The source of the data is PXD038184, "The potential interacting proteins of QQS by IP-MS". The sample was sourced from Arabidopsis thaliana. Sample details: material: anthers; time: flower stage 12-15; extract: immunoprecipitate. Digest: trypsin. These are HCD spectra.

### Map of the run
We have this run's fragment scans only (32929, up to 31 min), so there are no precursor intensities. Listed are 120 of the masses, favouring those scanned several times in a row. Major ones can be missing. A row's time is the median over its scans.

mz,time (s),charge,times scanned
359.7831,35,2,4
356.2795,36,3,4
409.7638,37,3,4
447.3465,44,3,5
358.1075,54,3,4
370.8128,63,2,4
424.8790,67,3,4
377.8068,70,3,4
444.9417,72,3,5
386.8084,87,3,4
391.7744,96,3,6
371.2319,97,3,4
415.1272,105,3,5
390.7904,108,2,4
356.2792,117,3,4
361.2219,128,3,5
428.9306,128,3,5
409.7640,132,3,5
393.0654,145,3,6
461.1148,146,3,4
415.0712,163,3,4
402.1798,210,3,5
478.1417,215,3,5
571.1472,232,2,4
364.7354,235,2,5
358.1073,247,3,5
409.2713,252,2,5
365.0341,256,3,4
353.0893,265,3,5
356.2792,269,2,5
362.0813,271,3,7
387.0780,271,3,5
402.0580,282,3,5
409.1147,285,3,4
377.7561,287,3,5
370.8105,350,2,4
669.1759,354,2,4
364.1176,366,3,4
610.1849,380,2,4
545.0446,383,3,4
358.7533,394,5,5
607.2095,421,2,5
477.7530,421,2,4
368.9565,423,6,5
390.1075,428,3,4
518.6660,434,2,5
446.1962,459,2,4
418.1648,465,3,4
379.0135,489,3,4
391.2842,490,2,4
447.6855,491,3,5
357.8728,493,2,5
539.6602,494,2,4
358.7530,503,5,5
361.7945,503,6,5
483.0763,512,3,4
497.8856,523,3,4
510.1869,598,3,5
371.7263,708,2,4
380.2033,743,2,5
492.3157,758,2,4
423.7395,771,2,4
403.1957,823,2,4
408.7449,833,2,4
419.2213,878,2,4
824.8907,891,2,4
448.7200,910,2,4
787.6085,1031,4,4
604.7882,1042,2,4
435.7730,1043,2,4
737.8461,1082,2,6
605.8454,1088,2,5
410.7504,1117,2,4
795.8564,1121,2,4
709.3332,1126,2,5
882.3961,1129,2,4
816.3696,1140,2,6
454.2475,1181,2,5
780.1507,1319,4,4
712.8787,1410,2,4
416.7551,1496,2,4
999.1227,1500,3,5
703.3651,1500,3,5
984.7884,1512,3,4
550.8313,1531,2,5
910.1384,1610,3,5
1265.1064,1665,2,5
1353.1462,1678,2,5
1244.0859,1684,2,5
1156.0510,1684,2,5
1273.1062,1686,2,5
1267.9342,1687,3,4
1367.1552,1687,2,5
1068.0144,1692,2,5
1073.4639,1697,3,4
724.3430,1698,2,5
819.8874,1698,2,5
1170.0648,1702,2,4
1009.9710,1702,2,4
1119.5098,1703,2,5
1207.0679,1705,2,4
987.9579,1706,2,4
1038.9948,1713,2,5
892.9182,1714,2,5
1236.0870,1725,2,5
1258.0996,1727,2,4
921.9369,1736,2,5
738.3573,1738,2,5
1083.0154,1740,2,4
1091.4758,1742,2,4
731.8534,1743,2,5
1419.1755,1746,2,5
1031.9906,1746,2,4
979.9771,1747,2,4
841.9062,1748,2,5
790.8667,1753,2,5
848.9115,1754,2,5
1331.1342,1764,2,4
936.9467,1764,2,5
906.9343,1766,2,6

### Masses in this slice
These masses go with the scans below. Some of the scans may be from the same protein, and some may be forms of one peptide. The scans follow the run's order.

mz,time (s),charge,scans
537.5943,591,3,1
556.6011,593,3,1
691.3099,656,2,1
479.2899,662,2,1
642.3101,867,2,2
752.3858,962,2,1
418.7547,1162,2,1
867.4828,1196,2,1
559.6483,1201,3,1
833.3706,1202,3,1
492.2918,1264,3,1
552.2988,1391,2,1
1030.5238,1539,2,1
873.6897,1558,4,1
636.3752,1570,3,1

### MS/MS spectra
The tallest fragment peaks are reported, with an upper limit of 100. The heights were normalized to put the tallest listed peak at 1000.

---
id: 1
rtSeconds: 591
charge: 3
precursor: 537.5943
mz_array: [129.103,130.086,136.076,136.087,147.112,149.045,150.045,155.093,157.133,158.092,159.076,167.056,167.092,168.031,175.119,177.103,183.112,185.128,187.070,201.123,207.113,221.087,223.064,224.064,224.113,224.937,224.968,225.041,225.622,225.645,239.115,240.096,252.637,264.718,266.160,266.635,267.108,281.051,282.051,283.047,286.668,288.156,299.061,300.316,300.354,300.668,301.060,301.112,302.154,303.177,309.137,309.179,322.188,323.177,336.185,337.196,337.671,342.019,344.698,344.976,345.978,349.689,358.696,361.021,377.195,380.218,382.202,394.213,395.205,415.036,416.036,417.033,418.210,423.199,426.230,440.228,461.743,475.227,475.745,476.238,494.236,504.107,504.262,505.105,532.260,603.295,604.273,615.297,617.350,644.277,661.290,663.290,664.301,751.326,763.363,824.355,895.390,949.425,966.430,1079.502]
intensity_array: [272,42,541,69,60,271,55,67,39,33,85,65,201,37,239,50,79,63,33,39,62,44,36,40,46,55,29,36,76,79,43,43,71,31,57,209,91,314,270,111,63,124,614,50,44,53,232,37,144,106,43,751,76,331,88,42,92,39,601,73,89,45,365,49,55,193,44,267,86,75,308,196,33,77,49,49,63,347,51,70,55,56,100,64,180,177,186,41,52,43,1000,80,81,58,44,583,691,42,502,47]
Peak assignments: 175.12 y1 | 418.21 y3 | 475.23 y4 | 604.27 y5 | 661.29 y6 | 824.36 y7 | 895.39 y8 | 966.43 y9 | 1079.50 y10 | 266.16 b2 | 395.21 b3 | 532.26 b4 | 266.64 b4^2 | 323.18 b5^2 | 358.70 b6^2 | 394.21 b7^2 | 475.75 b8^2 | 504.26 b9^2 | 158.09 y1-NH3 | 664.30 y12-H2O^2 | 377.20 b3-H2O | 349.69 b6-H2O^2 | 157.13 int IA-CO | 159.08 int GE-CO | 185.13 int IA | 187.07 int GE | 239.12 int EH-CO | 267.11 int EH | 301.11 int EGN | 322.19 int HIA | 136.08 immonium Y
Candidate: HKEHIAAYGEGNER (0.99)
Source protein: Glutamine synthetase cytosolic isozyme 1-3 (GLN1-3, Q9LVI8) (or a close relative)

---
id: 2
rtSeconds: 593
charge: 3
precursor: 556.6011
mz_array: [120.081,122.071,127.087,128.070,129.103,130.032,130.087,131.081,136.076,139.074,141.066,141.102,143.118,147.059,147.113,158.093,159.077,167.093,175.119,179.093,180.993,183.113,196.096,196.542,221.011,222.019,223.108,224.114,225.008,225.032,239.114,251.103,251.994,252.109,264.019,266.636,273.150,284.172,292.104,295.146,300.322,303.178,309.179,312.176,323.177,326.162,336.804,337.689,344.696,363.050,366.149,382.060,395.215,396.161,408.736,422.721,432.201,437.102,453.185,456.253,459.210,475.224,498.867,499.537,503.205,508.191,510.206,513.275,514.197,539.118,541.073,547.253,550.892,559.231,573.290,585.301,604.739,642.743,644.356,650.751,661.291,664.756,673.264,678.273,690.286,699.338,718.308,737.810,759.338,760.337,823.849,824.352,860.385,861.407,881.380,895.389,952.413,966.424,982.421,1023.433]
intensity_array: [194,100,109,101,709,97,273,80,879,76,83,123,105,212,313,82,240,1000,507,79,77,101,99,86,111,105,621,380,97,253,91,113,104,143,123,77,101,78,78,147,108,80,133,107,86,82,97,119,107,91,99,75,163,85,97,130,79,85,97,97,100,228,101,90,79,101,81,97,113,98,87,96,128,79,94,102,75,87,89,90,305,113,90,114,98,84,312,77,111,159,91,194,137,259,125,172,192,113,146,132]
Peak assignments: 175.12 y1 | 475.22 y4 | 661.29 y6 | 824.35 y7 | 895.39 y8 | 966.42 y9 | 323.18 b2 | 295.15 b4^2 | 422.72 b7^2 | 158.09 y1-NH3 | 167.09 a1 | 136.08 immonium Y
Candidate: H(cam)KEHIAAYGEGNER (0.20) / HKEHIAAYGE(cam)GNER (0.20) / HKEH(cam)IAAYGEGNER (0.15) / (cam)-HKEHIAAYGEGNER (0.10) / another sequence or form (0.35)
Same sequence; the site is what is uncertain.
Source protein: Glutamine synthetase cytosolic isozyme 1-3 (GLN1-3, Q9LVI8) (or a close relative), if the peptide is right

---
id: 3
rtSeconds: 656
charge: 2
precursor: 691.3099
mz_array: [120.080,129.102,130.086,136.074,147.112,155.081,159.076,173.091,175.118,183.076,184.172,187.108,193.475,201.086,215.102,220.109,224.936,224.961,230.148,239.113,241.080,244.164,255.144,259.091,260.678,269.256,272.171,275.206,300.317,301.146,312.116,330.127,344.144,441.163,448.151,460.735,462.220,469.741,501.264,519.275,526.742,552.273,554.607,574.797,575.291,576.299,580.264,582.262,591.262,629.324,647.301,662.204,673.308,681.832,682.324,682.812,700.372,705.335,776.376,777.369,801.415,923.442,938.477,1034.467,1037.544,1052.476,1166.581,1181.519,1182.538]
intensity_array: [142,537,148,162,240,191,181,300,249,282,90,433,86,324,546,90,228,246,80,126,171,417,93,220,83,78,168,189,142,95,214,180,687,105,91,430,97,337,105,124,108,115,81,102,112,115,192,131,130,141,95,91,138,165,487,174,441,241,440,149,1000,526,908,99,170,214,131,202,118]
Peak assignments: 147.11 y1 | 275.21 y2 | 519.28 y4 | 705.34 y5 | 776.38 y6 | 923.44 y7 | 462.22 y7^2 | 1052.48 y8 | 526.74 y8^2 | 1181.52 y9 | 591.26 y9^2 | 201.09 b2 | 330.13 b3 | 129.10 y1-H2O | 130.09 y1-NH3 | 501.26 y4-H2O | 1034.47 y8-H2O | 582.26 y9-H2O^2 | 183.08 b2-H2O | 312.12 b3-H2O | 441.16 b4-H2O | 173.09 a2 | 120.08 immonium F
Candidate: EAEEFAE(cam)EDKK (0.65) / another sequence or form (0.35)
Source protein: Heat shock 70 kDa protein BIP1 (BIP1, Q9LKR3) (or a close relative), if the peptide is right

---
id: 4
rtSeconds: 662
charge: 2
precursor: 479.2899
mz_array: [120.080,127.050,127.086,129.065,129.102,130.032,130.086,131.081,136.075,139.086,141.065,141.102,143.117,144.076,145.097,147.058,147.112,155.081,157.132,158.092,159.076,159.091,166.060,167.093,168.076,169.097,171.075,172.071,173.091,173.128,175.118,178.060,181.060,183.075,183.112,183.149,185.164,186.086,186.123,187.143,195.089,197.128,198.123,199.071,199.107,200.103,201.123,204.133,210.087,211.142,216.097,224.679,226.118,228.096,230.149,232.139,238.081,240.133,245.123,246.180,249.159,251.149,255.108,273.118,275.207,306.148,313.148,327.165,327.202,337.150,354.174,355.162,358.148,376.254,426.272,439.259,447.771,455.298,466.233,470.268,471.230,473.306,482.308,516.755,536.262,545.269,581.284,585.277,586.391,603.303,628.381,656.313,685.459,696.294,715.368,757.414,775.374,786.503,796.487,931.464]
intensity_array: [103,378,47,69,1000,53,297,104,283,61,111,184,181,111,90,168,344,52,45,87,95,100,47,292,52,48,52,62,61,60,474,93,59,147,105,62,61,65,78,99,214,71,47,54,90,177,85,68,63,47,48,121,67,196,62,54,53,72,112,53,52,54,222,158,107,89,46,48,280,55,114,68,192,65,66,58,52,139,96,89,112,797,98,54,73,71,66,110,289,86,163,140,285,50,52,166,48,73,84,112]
Peak assignments: 147.11 y1 | 275.21 y2 | 376.25 y3 | 473.31 y4 | 586.39 y5 | 685.46 y6 | 786.50 y7 | 172.07 b1 | 273.12 b2 | 129.10 y1-H2O | 130.09 y1-NH3 | 455.30 y4-H2O | 255.11 b2-H2O | 354.17 b3-H2O | 355.16 b3-NH3 | 144.08 a1 | 245.12 a2 | 327.20 int PTK
Candidate: (cam)-NTVIPTKK (0.90)
Source protein: Heat shock 70 kDa protein BIP1 (BIP1, Q9LKR3) (or a close relative)

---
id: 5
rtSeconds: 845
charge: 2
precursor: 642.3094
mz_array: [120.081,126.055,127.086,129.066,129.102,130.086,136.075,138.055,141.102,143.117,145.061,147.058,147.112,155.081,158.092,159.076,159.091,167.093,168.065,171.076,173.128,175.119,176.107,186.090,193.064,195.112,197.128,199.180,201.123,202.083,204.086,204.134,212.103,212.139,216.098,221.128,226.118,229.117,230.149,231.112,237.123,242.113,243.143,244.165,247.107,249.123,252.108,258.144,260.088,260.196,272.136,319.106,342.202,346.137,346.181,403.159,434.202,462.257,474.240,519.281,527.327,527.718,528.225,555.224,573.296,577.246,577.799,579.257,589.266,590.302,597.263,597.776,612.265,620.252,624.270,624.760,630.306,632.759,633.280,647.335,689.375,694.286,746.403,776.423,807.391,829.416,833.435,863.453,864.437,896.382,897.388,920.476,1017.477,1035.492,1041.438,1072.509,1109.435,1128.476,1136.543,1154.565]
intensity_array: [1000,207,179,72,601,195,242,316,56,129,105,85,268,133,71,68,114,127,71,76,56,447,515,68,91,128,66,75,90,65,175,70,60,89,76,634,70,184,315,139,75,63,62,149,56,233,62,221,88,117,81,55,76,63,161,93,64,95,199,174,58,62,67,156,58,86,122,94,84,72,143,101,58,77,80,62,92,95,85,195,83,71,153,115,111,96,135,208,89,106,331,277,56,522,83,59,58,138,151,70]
Peak assignments: 147.11 y1 | 260.20 y2 | 519.28 y4 | 647.34 y5 | 746.40 y6 | 833.44 y7 | 1035.49 y9 | 1136.54 y10 | 249.12 b2 | 129.10 y1-H2O | 130.09 y1-NH3 | 630.31 y5-NH3 | 1017.48 y9-H2O | 231.11 b2-H2O | 346.14 b3-H2O | 221.13 a2 | 120.08 immonium F
Candidate: FTDSSVQSD(cam)IK (0.70) / another sequence or form (0.30)
Source protein: Heat shock 70 kDa protein 3 (HSP70-3, O65719), if the peptide is right

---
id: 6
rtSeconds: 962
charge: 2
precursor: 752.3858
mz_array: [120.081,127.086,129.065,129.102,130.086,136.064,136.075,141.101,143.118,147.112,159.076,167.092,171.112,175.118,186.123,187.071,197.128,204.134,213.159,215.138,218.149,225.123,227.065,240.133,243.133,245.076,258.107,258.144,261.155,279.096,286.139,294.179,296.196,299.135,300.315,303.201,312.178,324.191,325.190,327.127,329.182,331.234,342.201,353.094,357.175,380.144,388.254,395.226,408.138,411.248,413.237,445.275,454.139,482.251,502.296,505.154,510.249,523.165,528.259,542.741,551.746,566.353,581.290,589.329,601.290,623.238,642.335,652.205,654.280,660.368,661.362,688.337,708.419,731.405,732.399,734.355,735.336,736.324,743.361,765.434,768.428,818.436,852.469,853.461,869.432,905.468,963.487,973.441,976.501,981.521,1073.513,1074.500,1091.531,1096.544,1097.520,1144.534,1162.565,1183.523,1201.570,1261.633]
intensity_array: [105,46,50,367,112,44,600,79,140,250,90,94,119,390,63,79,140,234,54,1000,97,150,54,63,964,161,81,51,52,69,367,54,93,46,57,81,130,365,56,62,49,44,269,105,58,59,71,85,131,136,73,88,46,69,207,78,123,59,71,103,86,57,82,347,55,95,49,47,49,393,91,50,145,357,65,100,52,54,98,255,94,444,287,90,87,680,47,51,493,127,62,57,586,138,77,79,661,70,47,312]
Peak assignments: 147.11 y1 | 218.15 y2 | 331.23 y3 | 388.25 y4 | 445.28 y5 | 502.30 y6 | 589.33 y7 | 660.37 y8 | 731.41 y9 | 818.44 y10 | 905.47 y11 | 976.50 y12 | 1091.53 y13 | 1162.57 y14 | 1261.63 y15 | 243.13 b2 | 342.20 b3 | 413.24 b4 | 528.26 b5 | 129.10 y1-H2O | 130.09 y1-NH3 | 1073.51 y13-H2O | 1074.50 y13-NH3 | 225.12 b2-H2O | 324.19 b3-H2O | 395.23 b4-H2O | 510.25 b5-H2O | 581.29 b6-H2O | 215.14 a2 | 143.12 int VA-CO | 159.08 int AS | 171.11 int VA | 187.07 int AD | 213.16 int IV | 258.11 int ADA | 286.14 int VAD | 357.18 int VADA
Candidate: EIVADASSAASGGGLAK (0.99)
Source protein: non-specific serine/threonine protein kinase (At5g08160, A0A178UQ32)

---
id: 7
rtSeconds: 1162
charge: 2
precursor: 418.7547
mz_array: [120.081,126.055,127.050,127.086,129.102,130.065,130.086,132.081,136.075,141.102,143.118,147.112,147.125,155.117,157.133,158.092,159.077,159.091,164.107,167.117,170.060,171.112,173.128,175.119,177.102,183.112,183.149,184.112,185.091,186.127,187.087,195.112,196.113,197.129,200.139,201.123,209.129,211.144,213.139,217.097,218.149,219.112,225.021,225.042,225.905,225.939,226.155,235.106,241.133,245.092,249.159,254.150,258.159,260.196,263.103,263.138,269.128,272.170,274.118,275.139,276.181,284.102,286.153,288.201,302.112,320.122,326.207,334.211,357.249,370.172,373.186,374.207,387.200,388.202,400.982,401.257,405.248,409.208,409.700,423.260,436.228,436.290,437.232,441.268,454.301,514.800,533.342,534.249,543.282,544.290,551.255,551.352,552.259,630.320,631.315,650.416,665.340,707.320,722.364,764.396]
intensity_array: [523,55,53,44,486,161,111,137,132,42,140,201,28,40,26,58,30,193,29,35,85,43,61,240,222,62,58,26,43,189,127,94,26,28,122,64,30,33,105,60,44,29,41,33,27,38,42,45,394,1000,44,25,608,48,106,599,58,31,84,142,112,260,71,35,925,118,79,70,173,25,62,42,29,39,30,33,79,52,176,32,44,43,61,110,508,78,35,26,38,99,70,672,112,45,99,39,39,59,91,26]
Peak assignments: 147.11 y1 | 260.20 y2 | 357.25 y3 | 454.30 y4 | 551.35 y5 | 276.18 y5^2 | 650.42 y6 | 286.15 b2 | 129.10 y1-H2O | 130.09 y1-NH3 | 436.29 y4-H2O | 258.16 a2 | 405.25 int PPPI | 159.09 immonium W
Candidate: WVPPPIK (0.99)
Source protein: hypothetical protein (AT9943_LOCUS7852, A0A7G2EEC1)

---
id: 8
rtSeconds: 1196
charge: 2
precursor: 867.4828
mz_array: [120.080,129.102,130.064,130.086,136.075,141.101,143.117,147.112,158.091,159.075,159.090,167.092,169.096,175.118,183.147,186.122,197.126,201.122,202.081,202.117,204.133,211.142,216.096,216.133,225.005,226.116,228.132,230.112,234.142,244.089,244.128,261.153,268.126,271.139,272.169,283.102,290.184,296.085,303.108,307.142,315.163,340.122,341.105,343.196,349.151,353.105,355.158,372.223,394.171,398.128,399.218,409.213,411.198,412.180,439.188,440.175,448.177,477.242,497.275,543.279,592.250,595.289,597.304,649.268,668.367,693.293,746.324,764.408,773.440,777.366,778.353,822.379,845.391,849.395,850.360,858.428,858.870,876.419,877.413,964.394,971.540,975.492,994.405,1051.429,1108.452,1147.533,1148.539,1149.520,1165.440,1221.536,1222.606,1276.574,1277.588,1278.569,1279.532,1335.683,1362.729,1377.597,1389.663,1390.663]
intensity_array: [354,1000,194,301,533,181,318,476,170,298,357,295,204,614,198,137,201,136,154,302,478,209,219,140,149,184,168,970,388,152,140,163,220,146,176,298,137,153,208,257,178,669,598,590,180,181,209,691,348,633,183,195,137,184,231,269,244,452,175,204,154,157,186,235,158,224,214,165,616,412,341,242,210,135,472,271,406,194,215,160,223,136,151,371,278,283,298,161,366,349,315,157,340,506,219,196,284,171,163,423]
Peak assignments: 147.11 y1 | 204.13 y2 | 372.22 y4 | 543.28 y6 | 971.54 y10 | 668.37 y13^2 | 773.44 y15^2 | 399.22 b4 | 1362.73 b13 | 129.10 y1-H2O | 130.09 y1-NH3 | 186.12 y2-H2O | 268.13 b3-H2O
Candidate: TSPILGH(cam)TTLLGNPAGK (0.40) / another sequence or form (0.60)
Source protein: Myrosinase-binding protein 2 (F-ATMBP, Q9SAV1) (or a close relative), if the peptide is right

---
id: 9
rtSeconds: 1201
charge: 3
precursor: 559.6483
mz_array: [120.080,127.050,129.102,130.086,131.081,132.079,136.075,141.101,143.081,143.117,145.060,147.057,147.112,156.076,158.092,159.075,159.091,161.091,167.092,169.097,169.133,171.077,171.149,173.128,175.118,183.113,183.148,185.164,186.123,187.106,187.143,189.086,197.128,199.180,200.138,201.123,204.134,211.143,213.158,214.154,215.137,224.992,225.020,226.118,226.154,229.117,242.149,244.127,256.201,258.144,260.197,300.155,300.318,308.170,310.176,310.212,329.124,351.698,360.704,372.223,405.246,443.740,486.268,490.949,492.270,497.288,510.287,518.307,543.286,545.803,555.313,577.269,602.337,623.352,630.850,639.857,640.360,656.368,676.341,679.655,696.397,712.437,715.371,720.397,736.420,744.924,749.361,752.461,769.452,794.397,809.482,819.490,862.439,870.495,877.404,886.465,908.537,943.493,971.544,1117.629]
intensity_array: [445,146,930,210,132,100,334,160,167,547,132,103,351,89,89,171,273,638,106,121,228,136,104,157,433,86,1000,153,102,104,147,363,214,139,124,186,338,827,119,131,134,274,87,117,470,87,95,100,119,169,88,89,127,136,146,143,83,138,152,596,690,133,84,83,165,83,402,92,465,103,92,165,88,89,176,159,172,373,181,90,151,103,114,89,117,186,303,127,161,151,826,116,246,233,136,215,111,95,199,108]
Peak assignments: 147.11 y1 | 204.13 y2 | 372.22 y4 | 486.27 y5 | 543.29 y6 | 656.37 y7 | 769.45 y8 | 870.50 y9 | 971.54 y10 | 639.86 y13^2 | 696.40 y14^2 | 744.92 y15^2 | 189.09 b2 | 129.10 y1-H2O | 130.09 y1-NH3 | 186.12 y2-H2O | 187.11 y2-NH3 | 545.80 y11-H2O^2 | 630.85 y13-H2O^2 | 736.42 y15-NH3^2 | 171.08 b2-H2O | 161.09 a2 | 258.14 a3 | 226.12 int PAG | 308.17 int LGH | 518.31 int PILGH | 640.36 y13^2 13C
Candidate: TSPILGHTTLLGNPAGK (0.99)
Source protein: Myrosinase-binding protein 2 (F-ATMBP, Q9SAV1) (or a close relative)

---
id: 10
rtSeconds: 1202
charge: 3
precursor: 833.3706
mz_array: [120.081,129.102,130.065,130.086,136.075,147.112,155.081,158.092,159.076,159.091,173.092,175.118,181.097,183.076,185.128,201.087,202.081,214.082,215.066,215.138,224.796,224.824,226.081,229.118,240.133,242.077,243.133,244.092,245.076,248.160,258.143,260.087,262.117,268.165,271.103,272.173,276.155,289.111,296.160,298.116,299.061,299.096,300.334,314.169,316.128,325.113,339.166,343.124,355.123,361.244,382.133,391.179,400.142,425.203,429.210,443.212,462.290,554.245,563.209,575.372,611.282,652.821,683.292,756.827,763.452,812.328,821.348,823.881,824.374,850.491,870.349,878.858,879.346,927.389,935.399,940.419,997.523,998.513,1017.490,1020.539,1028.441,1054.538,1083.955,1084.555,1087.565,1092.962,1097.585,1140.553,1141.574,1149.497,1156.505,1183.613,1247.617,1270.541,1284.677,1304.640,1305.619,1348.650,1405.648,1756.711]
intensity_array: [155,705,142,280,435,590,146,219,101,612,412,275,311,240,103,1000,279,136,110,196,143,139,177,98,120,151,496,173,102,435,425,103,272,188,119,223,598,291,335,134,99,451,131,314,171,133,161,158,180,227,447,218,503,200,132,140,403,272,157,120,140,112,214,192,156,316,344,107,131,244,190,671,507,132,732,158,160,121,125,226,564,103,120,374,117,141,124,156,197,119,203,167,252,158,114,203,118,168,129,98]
Peak assignments: 147.11 y1 | 276.16 y2 | 391.18 y3 | 554.25 y4 | 683.29 y5 | 812.33 y6 | 940.42 y7 | 1156.51 y9 | 1270.54 y10 | 756.83 y12^2 | 821.35 y13^2 | 1756.71 y14 | 878.86 y14^2 | 935.40 y15^2 | 1028.44 y16^2 | 1092.96 y17^2 | 1149.50 y18^2 | 201.09 b2 | 314.17 b3 | 443.21 b4 | 129.10 y1-H2O | 130.09 y1-NH3 | 258.14 y2-H2O | 870.35 y14-NH3^2 | 1083.96 y17-H2O^2 | 183.08 b2-H2O | 296.16 b3-H2O | 425.20 b4-H2O | 611.28 b5-H2O | 173.09 a2 | 185.13 int AL | 202.08 int NS | 215.14 int LE-CO | 226.08 int EN-H2O | 229.12 int LD | 243.13 int LE | 244.09 int EN | 245.08 int DE | 298.12 int EW-H2O | 316.13 int EW | 429.21 int LEW | 136.08 immonium Y | 159.09 immonium W
Candidate: EALEWLDENQNSEKEEYDEK (0.90)
Source protein: Heat shock 70 kDa protein BIP1 (BIP1, Q9LKR3) (or a close relative)

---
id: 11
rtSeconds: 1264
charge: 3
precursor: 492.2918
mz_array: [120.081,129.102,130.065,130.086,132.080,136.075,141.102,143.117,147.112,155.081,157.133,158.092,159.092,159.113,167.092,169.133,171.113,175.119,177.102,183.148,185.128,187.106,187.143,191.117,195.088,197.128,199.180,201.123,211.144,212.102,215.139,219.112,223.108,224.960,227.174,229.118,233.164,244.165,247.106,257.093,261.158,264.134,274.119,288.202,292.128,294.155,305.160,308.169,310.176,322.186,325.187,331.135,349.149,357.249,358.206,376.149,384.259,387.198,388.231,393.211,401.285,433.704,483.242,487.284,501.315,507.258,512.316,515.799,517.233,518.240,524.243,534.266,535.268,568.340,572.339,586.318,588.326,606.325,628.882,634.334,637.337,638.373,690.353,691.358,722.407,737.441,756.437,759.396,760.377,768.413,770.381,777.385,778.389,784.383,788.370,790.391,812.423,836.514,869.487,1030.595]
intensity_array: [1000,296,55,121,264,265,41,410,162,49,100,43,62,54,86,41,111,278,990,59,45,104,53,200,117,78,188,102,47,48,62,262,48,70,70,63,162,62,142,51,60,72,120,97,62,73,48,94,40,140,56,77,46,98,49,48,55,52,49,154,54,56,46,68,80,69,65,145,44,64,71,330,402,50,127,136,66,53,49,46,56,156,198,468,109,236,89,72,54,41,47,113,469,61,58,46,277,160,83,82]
Peak assignments: 175.12 y1 | 388.23 y3 | 501.32 y4 | 638.37 y5 | 737.44 y6 | 836.51 y7 | 487.28 y8^2 | 1030.60 y9 | 515.80 y9^2 | 572.34 y10^2 | 628.88 y11^2 | 219.11 b2 | 158.09 y1-NH3 | 191.12 a2 | 294.16 int GHV | 308.17 int IGH | 120.08 immonium F
Candidate: FAIIGHVVHLVNR (0.99)
Source protein: Protein ACTIVITY OF BC1 COMPLEX KINASE 3, chloroplastic (ABC1K3, Q9MA15)

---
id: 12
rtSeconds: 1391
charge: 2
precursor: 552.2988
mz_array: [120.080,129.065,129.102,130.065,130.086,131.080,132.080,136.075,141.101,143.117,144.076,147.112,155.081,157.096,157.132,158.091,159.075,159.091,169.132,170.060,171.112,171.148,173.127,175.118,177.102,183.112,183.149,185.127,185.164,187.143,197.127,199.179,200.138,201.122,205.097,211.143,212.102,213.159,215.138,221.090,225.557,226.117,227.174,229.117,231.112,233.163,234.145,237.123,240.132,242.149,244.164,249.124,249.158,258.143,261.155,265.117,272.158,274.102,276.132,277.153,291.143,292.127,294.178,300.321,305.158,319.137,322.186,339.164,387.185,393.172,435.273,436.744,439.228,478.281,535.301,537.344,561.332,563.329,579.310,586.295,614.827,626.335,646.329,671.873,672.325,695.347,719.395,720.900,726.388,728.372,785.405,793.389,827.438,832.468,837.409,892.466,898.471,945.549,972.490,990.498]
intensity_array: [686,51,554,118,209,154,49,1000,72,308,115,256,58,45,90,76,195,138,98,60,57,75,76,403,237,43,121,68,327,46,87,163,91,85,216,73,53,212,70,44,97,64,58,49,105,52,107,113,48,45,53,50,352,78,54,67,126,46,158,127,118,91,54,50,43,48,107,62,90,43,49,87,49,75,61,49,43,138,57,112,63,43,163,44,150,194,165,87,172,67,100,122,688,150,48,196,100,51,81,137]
Peak assignments: 175.12 y1 | 322.19 y2 | 435.27 y3 | 563.33 y4 | 726.39 y5 | 827.44 y6 | 990.50 y7 | 277.15 b2 | 158.09 y1-NH3 | 305.16 y2-NH3 | 972.49 y7-H2O | 249.16 a2 | 393.17 int TYQ | 120.08 immonium F | 136.08 immonium Y
Candidate: LYTYQIFR (0.99)
Source protein: Shaggy-related protein kinase zeta (ASK6, Q39010) (or a close relative)

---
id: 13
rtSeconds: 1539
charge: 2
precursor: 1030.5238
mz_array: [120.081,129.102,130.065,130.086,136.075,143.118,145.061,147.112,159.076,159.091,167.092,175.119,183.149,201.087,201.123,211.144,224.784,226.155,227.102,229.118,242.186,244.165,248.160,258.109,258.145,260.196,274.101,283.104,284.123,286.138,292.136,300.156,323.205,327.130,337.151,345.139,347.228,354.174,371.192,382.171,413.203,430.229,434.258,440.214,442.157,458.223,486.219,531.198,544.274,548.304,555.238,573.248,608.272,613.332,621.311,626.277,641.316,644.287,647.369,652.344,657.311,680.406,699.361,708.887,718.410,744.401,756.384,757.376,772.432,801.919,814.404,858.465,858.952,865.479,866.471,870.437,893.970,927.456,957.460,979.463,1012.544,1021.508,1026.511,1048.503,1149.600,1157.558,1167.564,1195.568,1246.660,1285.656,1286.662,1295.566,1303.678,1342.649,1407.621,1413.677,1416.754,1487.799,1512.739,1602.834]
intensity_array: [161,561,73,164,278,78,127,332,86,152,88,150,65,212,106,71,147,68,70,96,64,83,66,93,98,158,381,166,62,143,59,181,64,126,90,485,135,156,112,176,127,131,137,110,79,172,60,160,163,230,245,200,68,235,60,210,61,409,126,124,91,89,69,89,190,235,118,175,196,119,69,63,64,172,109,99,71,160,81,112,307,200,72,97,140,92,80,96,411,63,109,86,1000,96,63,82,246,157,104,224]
Peak assignments: 147.11 y1 | 260.20 y2 | 347.23 y3 | 434.26 y4 | 548.30 y5 | 647.37 y6 | 718.41 y7 | 865.48 y8 | 1012.54 y9 | 1149.60 y10 | 1246.66 y11 | 1303.68 y12 | 652.34 y12^2 | 1416.75 y13 | 708.89 y13^2 | 1487.80 y14 | 744.40 y14^2 | 1602.83 y15 | 801.92 y15^2 | 858.47 y16^2 | 893.97 y17^2 | 145.06 b2 | 274.10 b3 | 345.14 b4 | 458.22 b5 | 573.25 b6 | 644.29 b7 | 757.38 b8 | 814.40 b9 | 1048.50 b11 | 1195.57 b12 | 1342.65 b13 | 1413.68 b14 | 1512.74 b15 | 957.46 b19^2 | 129.10 y1-H2O | 130.09 y1-NH3 | 242.19 y2-H2O | 1285.66 y12-H2O | 1286.66 y12-NH3 | 327.13 b4-H2O | 440.21 b5-H2O | 555.24 b6-H2O | 626.28 b7-H2O | 430.23 a5 | 1021.51 p-H2O^2 | 201.09 int EA | 201.12 int SL | 229.12 int LD | 258.11 int GEA | 300.16 int ALD | 371.19 int GEAL | 699.36 int PHFFAV | 120.08 immonium F
Candidate: SGEALDAIGPHFFAVNSSLK (0.99)
Source protein: Myrosinase-binding protein 2 (F-ATMBP, Q9SAV1) (or a close relative)

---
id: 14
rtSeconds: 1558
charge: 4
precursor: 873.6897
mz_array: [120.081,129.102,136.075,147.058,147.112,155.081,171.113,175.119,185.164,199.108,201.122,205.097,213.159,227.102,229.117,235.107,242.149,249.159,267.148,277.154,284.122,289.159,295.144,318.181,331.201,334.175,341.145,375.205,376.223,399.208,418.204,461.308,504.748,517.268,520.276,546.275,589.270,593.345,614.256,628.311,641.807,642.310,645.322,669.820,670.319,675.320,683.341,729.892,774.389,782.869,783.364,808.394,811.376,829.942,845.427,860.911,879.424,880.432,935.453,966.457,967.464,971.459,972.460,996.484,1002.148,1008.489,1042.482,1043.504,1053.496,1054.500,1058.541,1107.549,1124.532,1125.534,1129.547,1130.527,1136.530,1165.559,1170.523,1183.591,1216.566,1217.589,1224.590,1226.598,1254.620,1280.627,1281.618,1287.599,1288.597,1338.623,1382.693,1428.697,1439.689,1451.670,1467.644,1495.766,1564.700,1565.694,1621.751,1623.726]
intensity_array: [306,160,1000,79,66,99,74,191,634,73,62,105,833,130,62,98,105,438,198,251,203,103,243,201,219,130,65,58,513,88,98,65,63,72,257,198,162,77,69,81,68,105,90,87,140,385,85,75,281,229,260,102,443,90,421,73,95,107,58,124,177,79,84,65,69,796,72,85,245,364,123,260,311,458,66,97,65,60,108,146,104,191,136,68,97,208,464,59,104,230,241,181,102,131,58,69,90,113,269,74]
Peak assignments: 175.12 y1 | 399.21 y3 | 546.28 y4 | 675.32 y5 | 774.39 y6 | 845.43 y7 | 1008.49 y8 | 504.75 y8^2 | 1107.55 y9 | 1281.62 y10 | 1338.62 y11 | 669.82 y11^2 | 1467.64 y12 | 1564.70 y13 | 782.87 y13^2 | 1621.75 y14 | 811.38 y14^2 | 860.91 y15^2 | 1136.53 y20^2 | 935.45 y26^3 | 213.16 b2 | 376.22 b3 | 966.46 y17-NH3^2 | 185.16 a2 | 155.08 int GP | 171.11 int LG | 199.11 int PE-CO | 201.12 int TV | 227.10 int PE | 229.12 int DL | 235.11 int YA | 242.15 int LGA | 249.16 int LY-CO | 277.15 int LY | 284.12 int GPE | 334.18 int YLG | 341.15 int GPEG | 120.08 immonium F | 136.08 immonium Y | 670.32 y11^2 13C | 783.36 y13^2 13C | 1565.69 y13 13C
Candidate: VLYLGAASGTTVSHVSDLVGPEGC(pam)VYAVEFSHR (0.90)
Source protein: rRNA 2'-O-methyltransferase fibrillarin 1 (FIB1, Q9FEF8) (or a close relative)

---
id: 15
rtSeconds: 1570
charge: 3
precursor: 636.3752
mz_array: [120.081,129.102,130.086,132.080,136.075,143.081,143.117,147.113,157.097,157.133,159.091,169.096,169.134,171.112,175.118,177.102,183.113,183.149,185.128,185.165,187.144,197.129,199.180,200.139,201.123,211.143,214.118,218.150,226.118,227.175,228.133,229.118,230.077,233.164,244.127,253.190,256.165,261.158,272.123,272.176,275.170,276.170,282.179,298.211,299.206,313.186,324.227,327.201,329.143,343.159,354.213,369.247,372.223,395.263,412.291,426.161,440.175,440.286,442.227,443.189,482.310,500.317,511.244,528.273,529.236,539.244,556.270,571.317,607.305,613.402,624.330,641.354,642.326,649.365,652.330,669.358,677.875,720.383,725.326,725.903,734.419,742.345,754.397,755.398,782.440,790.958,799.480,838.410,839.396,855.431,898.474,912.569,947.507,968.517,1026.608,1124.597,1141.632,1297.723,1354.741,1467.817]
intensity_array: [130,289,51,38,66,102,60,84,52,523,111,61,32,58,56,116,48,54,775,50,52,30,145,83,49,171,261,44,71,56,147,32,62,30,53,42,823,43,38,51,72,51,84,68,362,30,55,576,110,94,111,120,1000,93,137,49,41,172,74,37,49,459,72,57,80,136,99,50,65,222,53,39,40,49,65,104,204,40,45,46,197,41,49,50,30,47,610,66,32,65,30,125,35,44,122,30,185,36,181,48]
Peak assignments: 147.11 y1 | 218.15 y2 | 275.17 y3 | 372.22 y4 | 500.32 y5 | 613.40 y6 | 799.48 y7 | 912.57 y8 | 1026.61 y9 | 1141.63 y10 | 571.32 y10^2 | 1297.72 y12 | 649.37 y12^2 | 1354.74 y13 | 677.88 y13^2 | 1467.82 y14 | 734.42 y14^2 | 790.96 y15^2 | 185.13 b2 | 256.17 b3 | 327.20 b4 | 440.29 b5 | 129.10 y1-H2O | 130.09 y1-NH3 | 200.14 y2-H2O | 201.12 y2-NH3 | 354.21 y4-H2O | 1124.60 y10-NH3 | 669.36 y13-NH3^2 | 725.90 y14-NH3^2 | 782.44 y15-NH3^2 | 157.13 a2 | 299.21 a4 | 412.29 a5 | 143.08 int AA | 143.12 int LG-CO | 157.10 int GV | 171.11 int LG | 199.18 int IL-CO | 214.12 int AAA | 226.12 int PGA | 227.18 int IL | 228.13 int NI | 230.08 int DN | 272.12 int GVD | 298.21 int AIL | 329.14 int VDN | 343.16 int DNI | 369.25 int AAIL | 442.23 int VDNI | 529.24 int DNIW | 159.09 immonium W
Candidate: LAAAILGGVDNIWIKPGAK (0.99)
Source protein: rRNA 2'-O-methyltransferase fibrillarin 1 (FIB1, Q9FEF8) (or a close relative)

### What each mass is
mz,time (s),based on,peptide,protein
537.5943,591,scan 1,HKEHIAAYGEGNER,GLN1-3 (or a close relative)
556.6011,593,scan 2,H(cam)KEHIAAYGEGNER (only a guess),"GLN1-3 (or a close relative), if the peptide is right"
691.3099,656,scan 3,EAEEFAE(cam)EDKK (uncertain),"BIP1 (or a close relative), if the peptide is right"
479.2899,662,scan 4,(cam)-NTVIPTKK,BIP1 (or a close relative)
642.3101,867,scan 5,FTDSSVQSD(cam)IK (uncertain),"HSP70-3, if the peptide is right"
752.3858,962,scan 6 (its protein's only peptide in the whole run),EIVADASSAASGGGLAK,non-specific serine/threonine protein kinase (A0A178UQ32) (rests on one peptide)
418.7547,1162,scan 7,WVPPPIK,hypothetical protein (A0A7G2EEC1)
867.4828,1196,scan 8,TSPILGH(cam)TTLLGNPAGK (only a guess),"F-ATMBP (or a close relative), if the peptide is right"
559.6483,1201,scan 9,TSPILGHTTLLGNPAGK,F-ATMBP (or a close relative)
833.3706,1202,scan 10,EALEWLDENQNSEKEEYDEK,BIP1 (or a close relative)
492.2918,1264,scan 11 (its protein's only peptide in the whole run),FAIIGHVVHLVNR,ABC1K3 (rests on one peptide)
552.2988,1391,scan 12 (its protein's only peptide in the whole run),LYTYQIFR,ASK6 (or a close relative) (rests on one peptide)
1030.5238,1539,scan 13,SGEALDAIGPHFFAVNSSLK,F-ATMBP (or a close relative)
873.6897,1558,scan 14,VLYLGAASGTTVSHVSDLVGPEGC(pam)VYAVEFSHR,FIB1 (or a close relative)
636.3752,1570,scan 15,LAAAILGGVDNIWIKPGAK,FIB1 (or a close relative)

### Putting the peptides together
- Scans 4 and 10: 2 peptides of Heat shock 70 kDa protein BIP1 (BIP1, Q9LKR3). These scans cover residues 448-455 and 608-627 of its 669 residues. Each could also come from a close relative. Scan 3 may belong here too.
- Scans 9 and 13: 2 peptides of Myrosinase-binding protein 2 (F-ATMBP, Q9SAV1). These scans cover residues 103-119 and 138-157 of its 642 residues. Each could also come from a close relative. Scan 8 may belong here too.
- Scans 14 and 15: 2 peptides of rRNA 2'-O-methyltransferase fibrillarin 1 (FIB1, Q9FEF8). These scans cover residues 128-179 of its 308 residues. Each could also come from a close relative.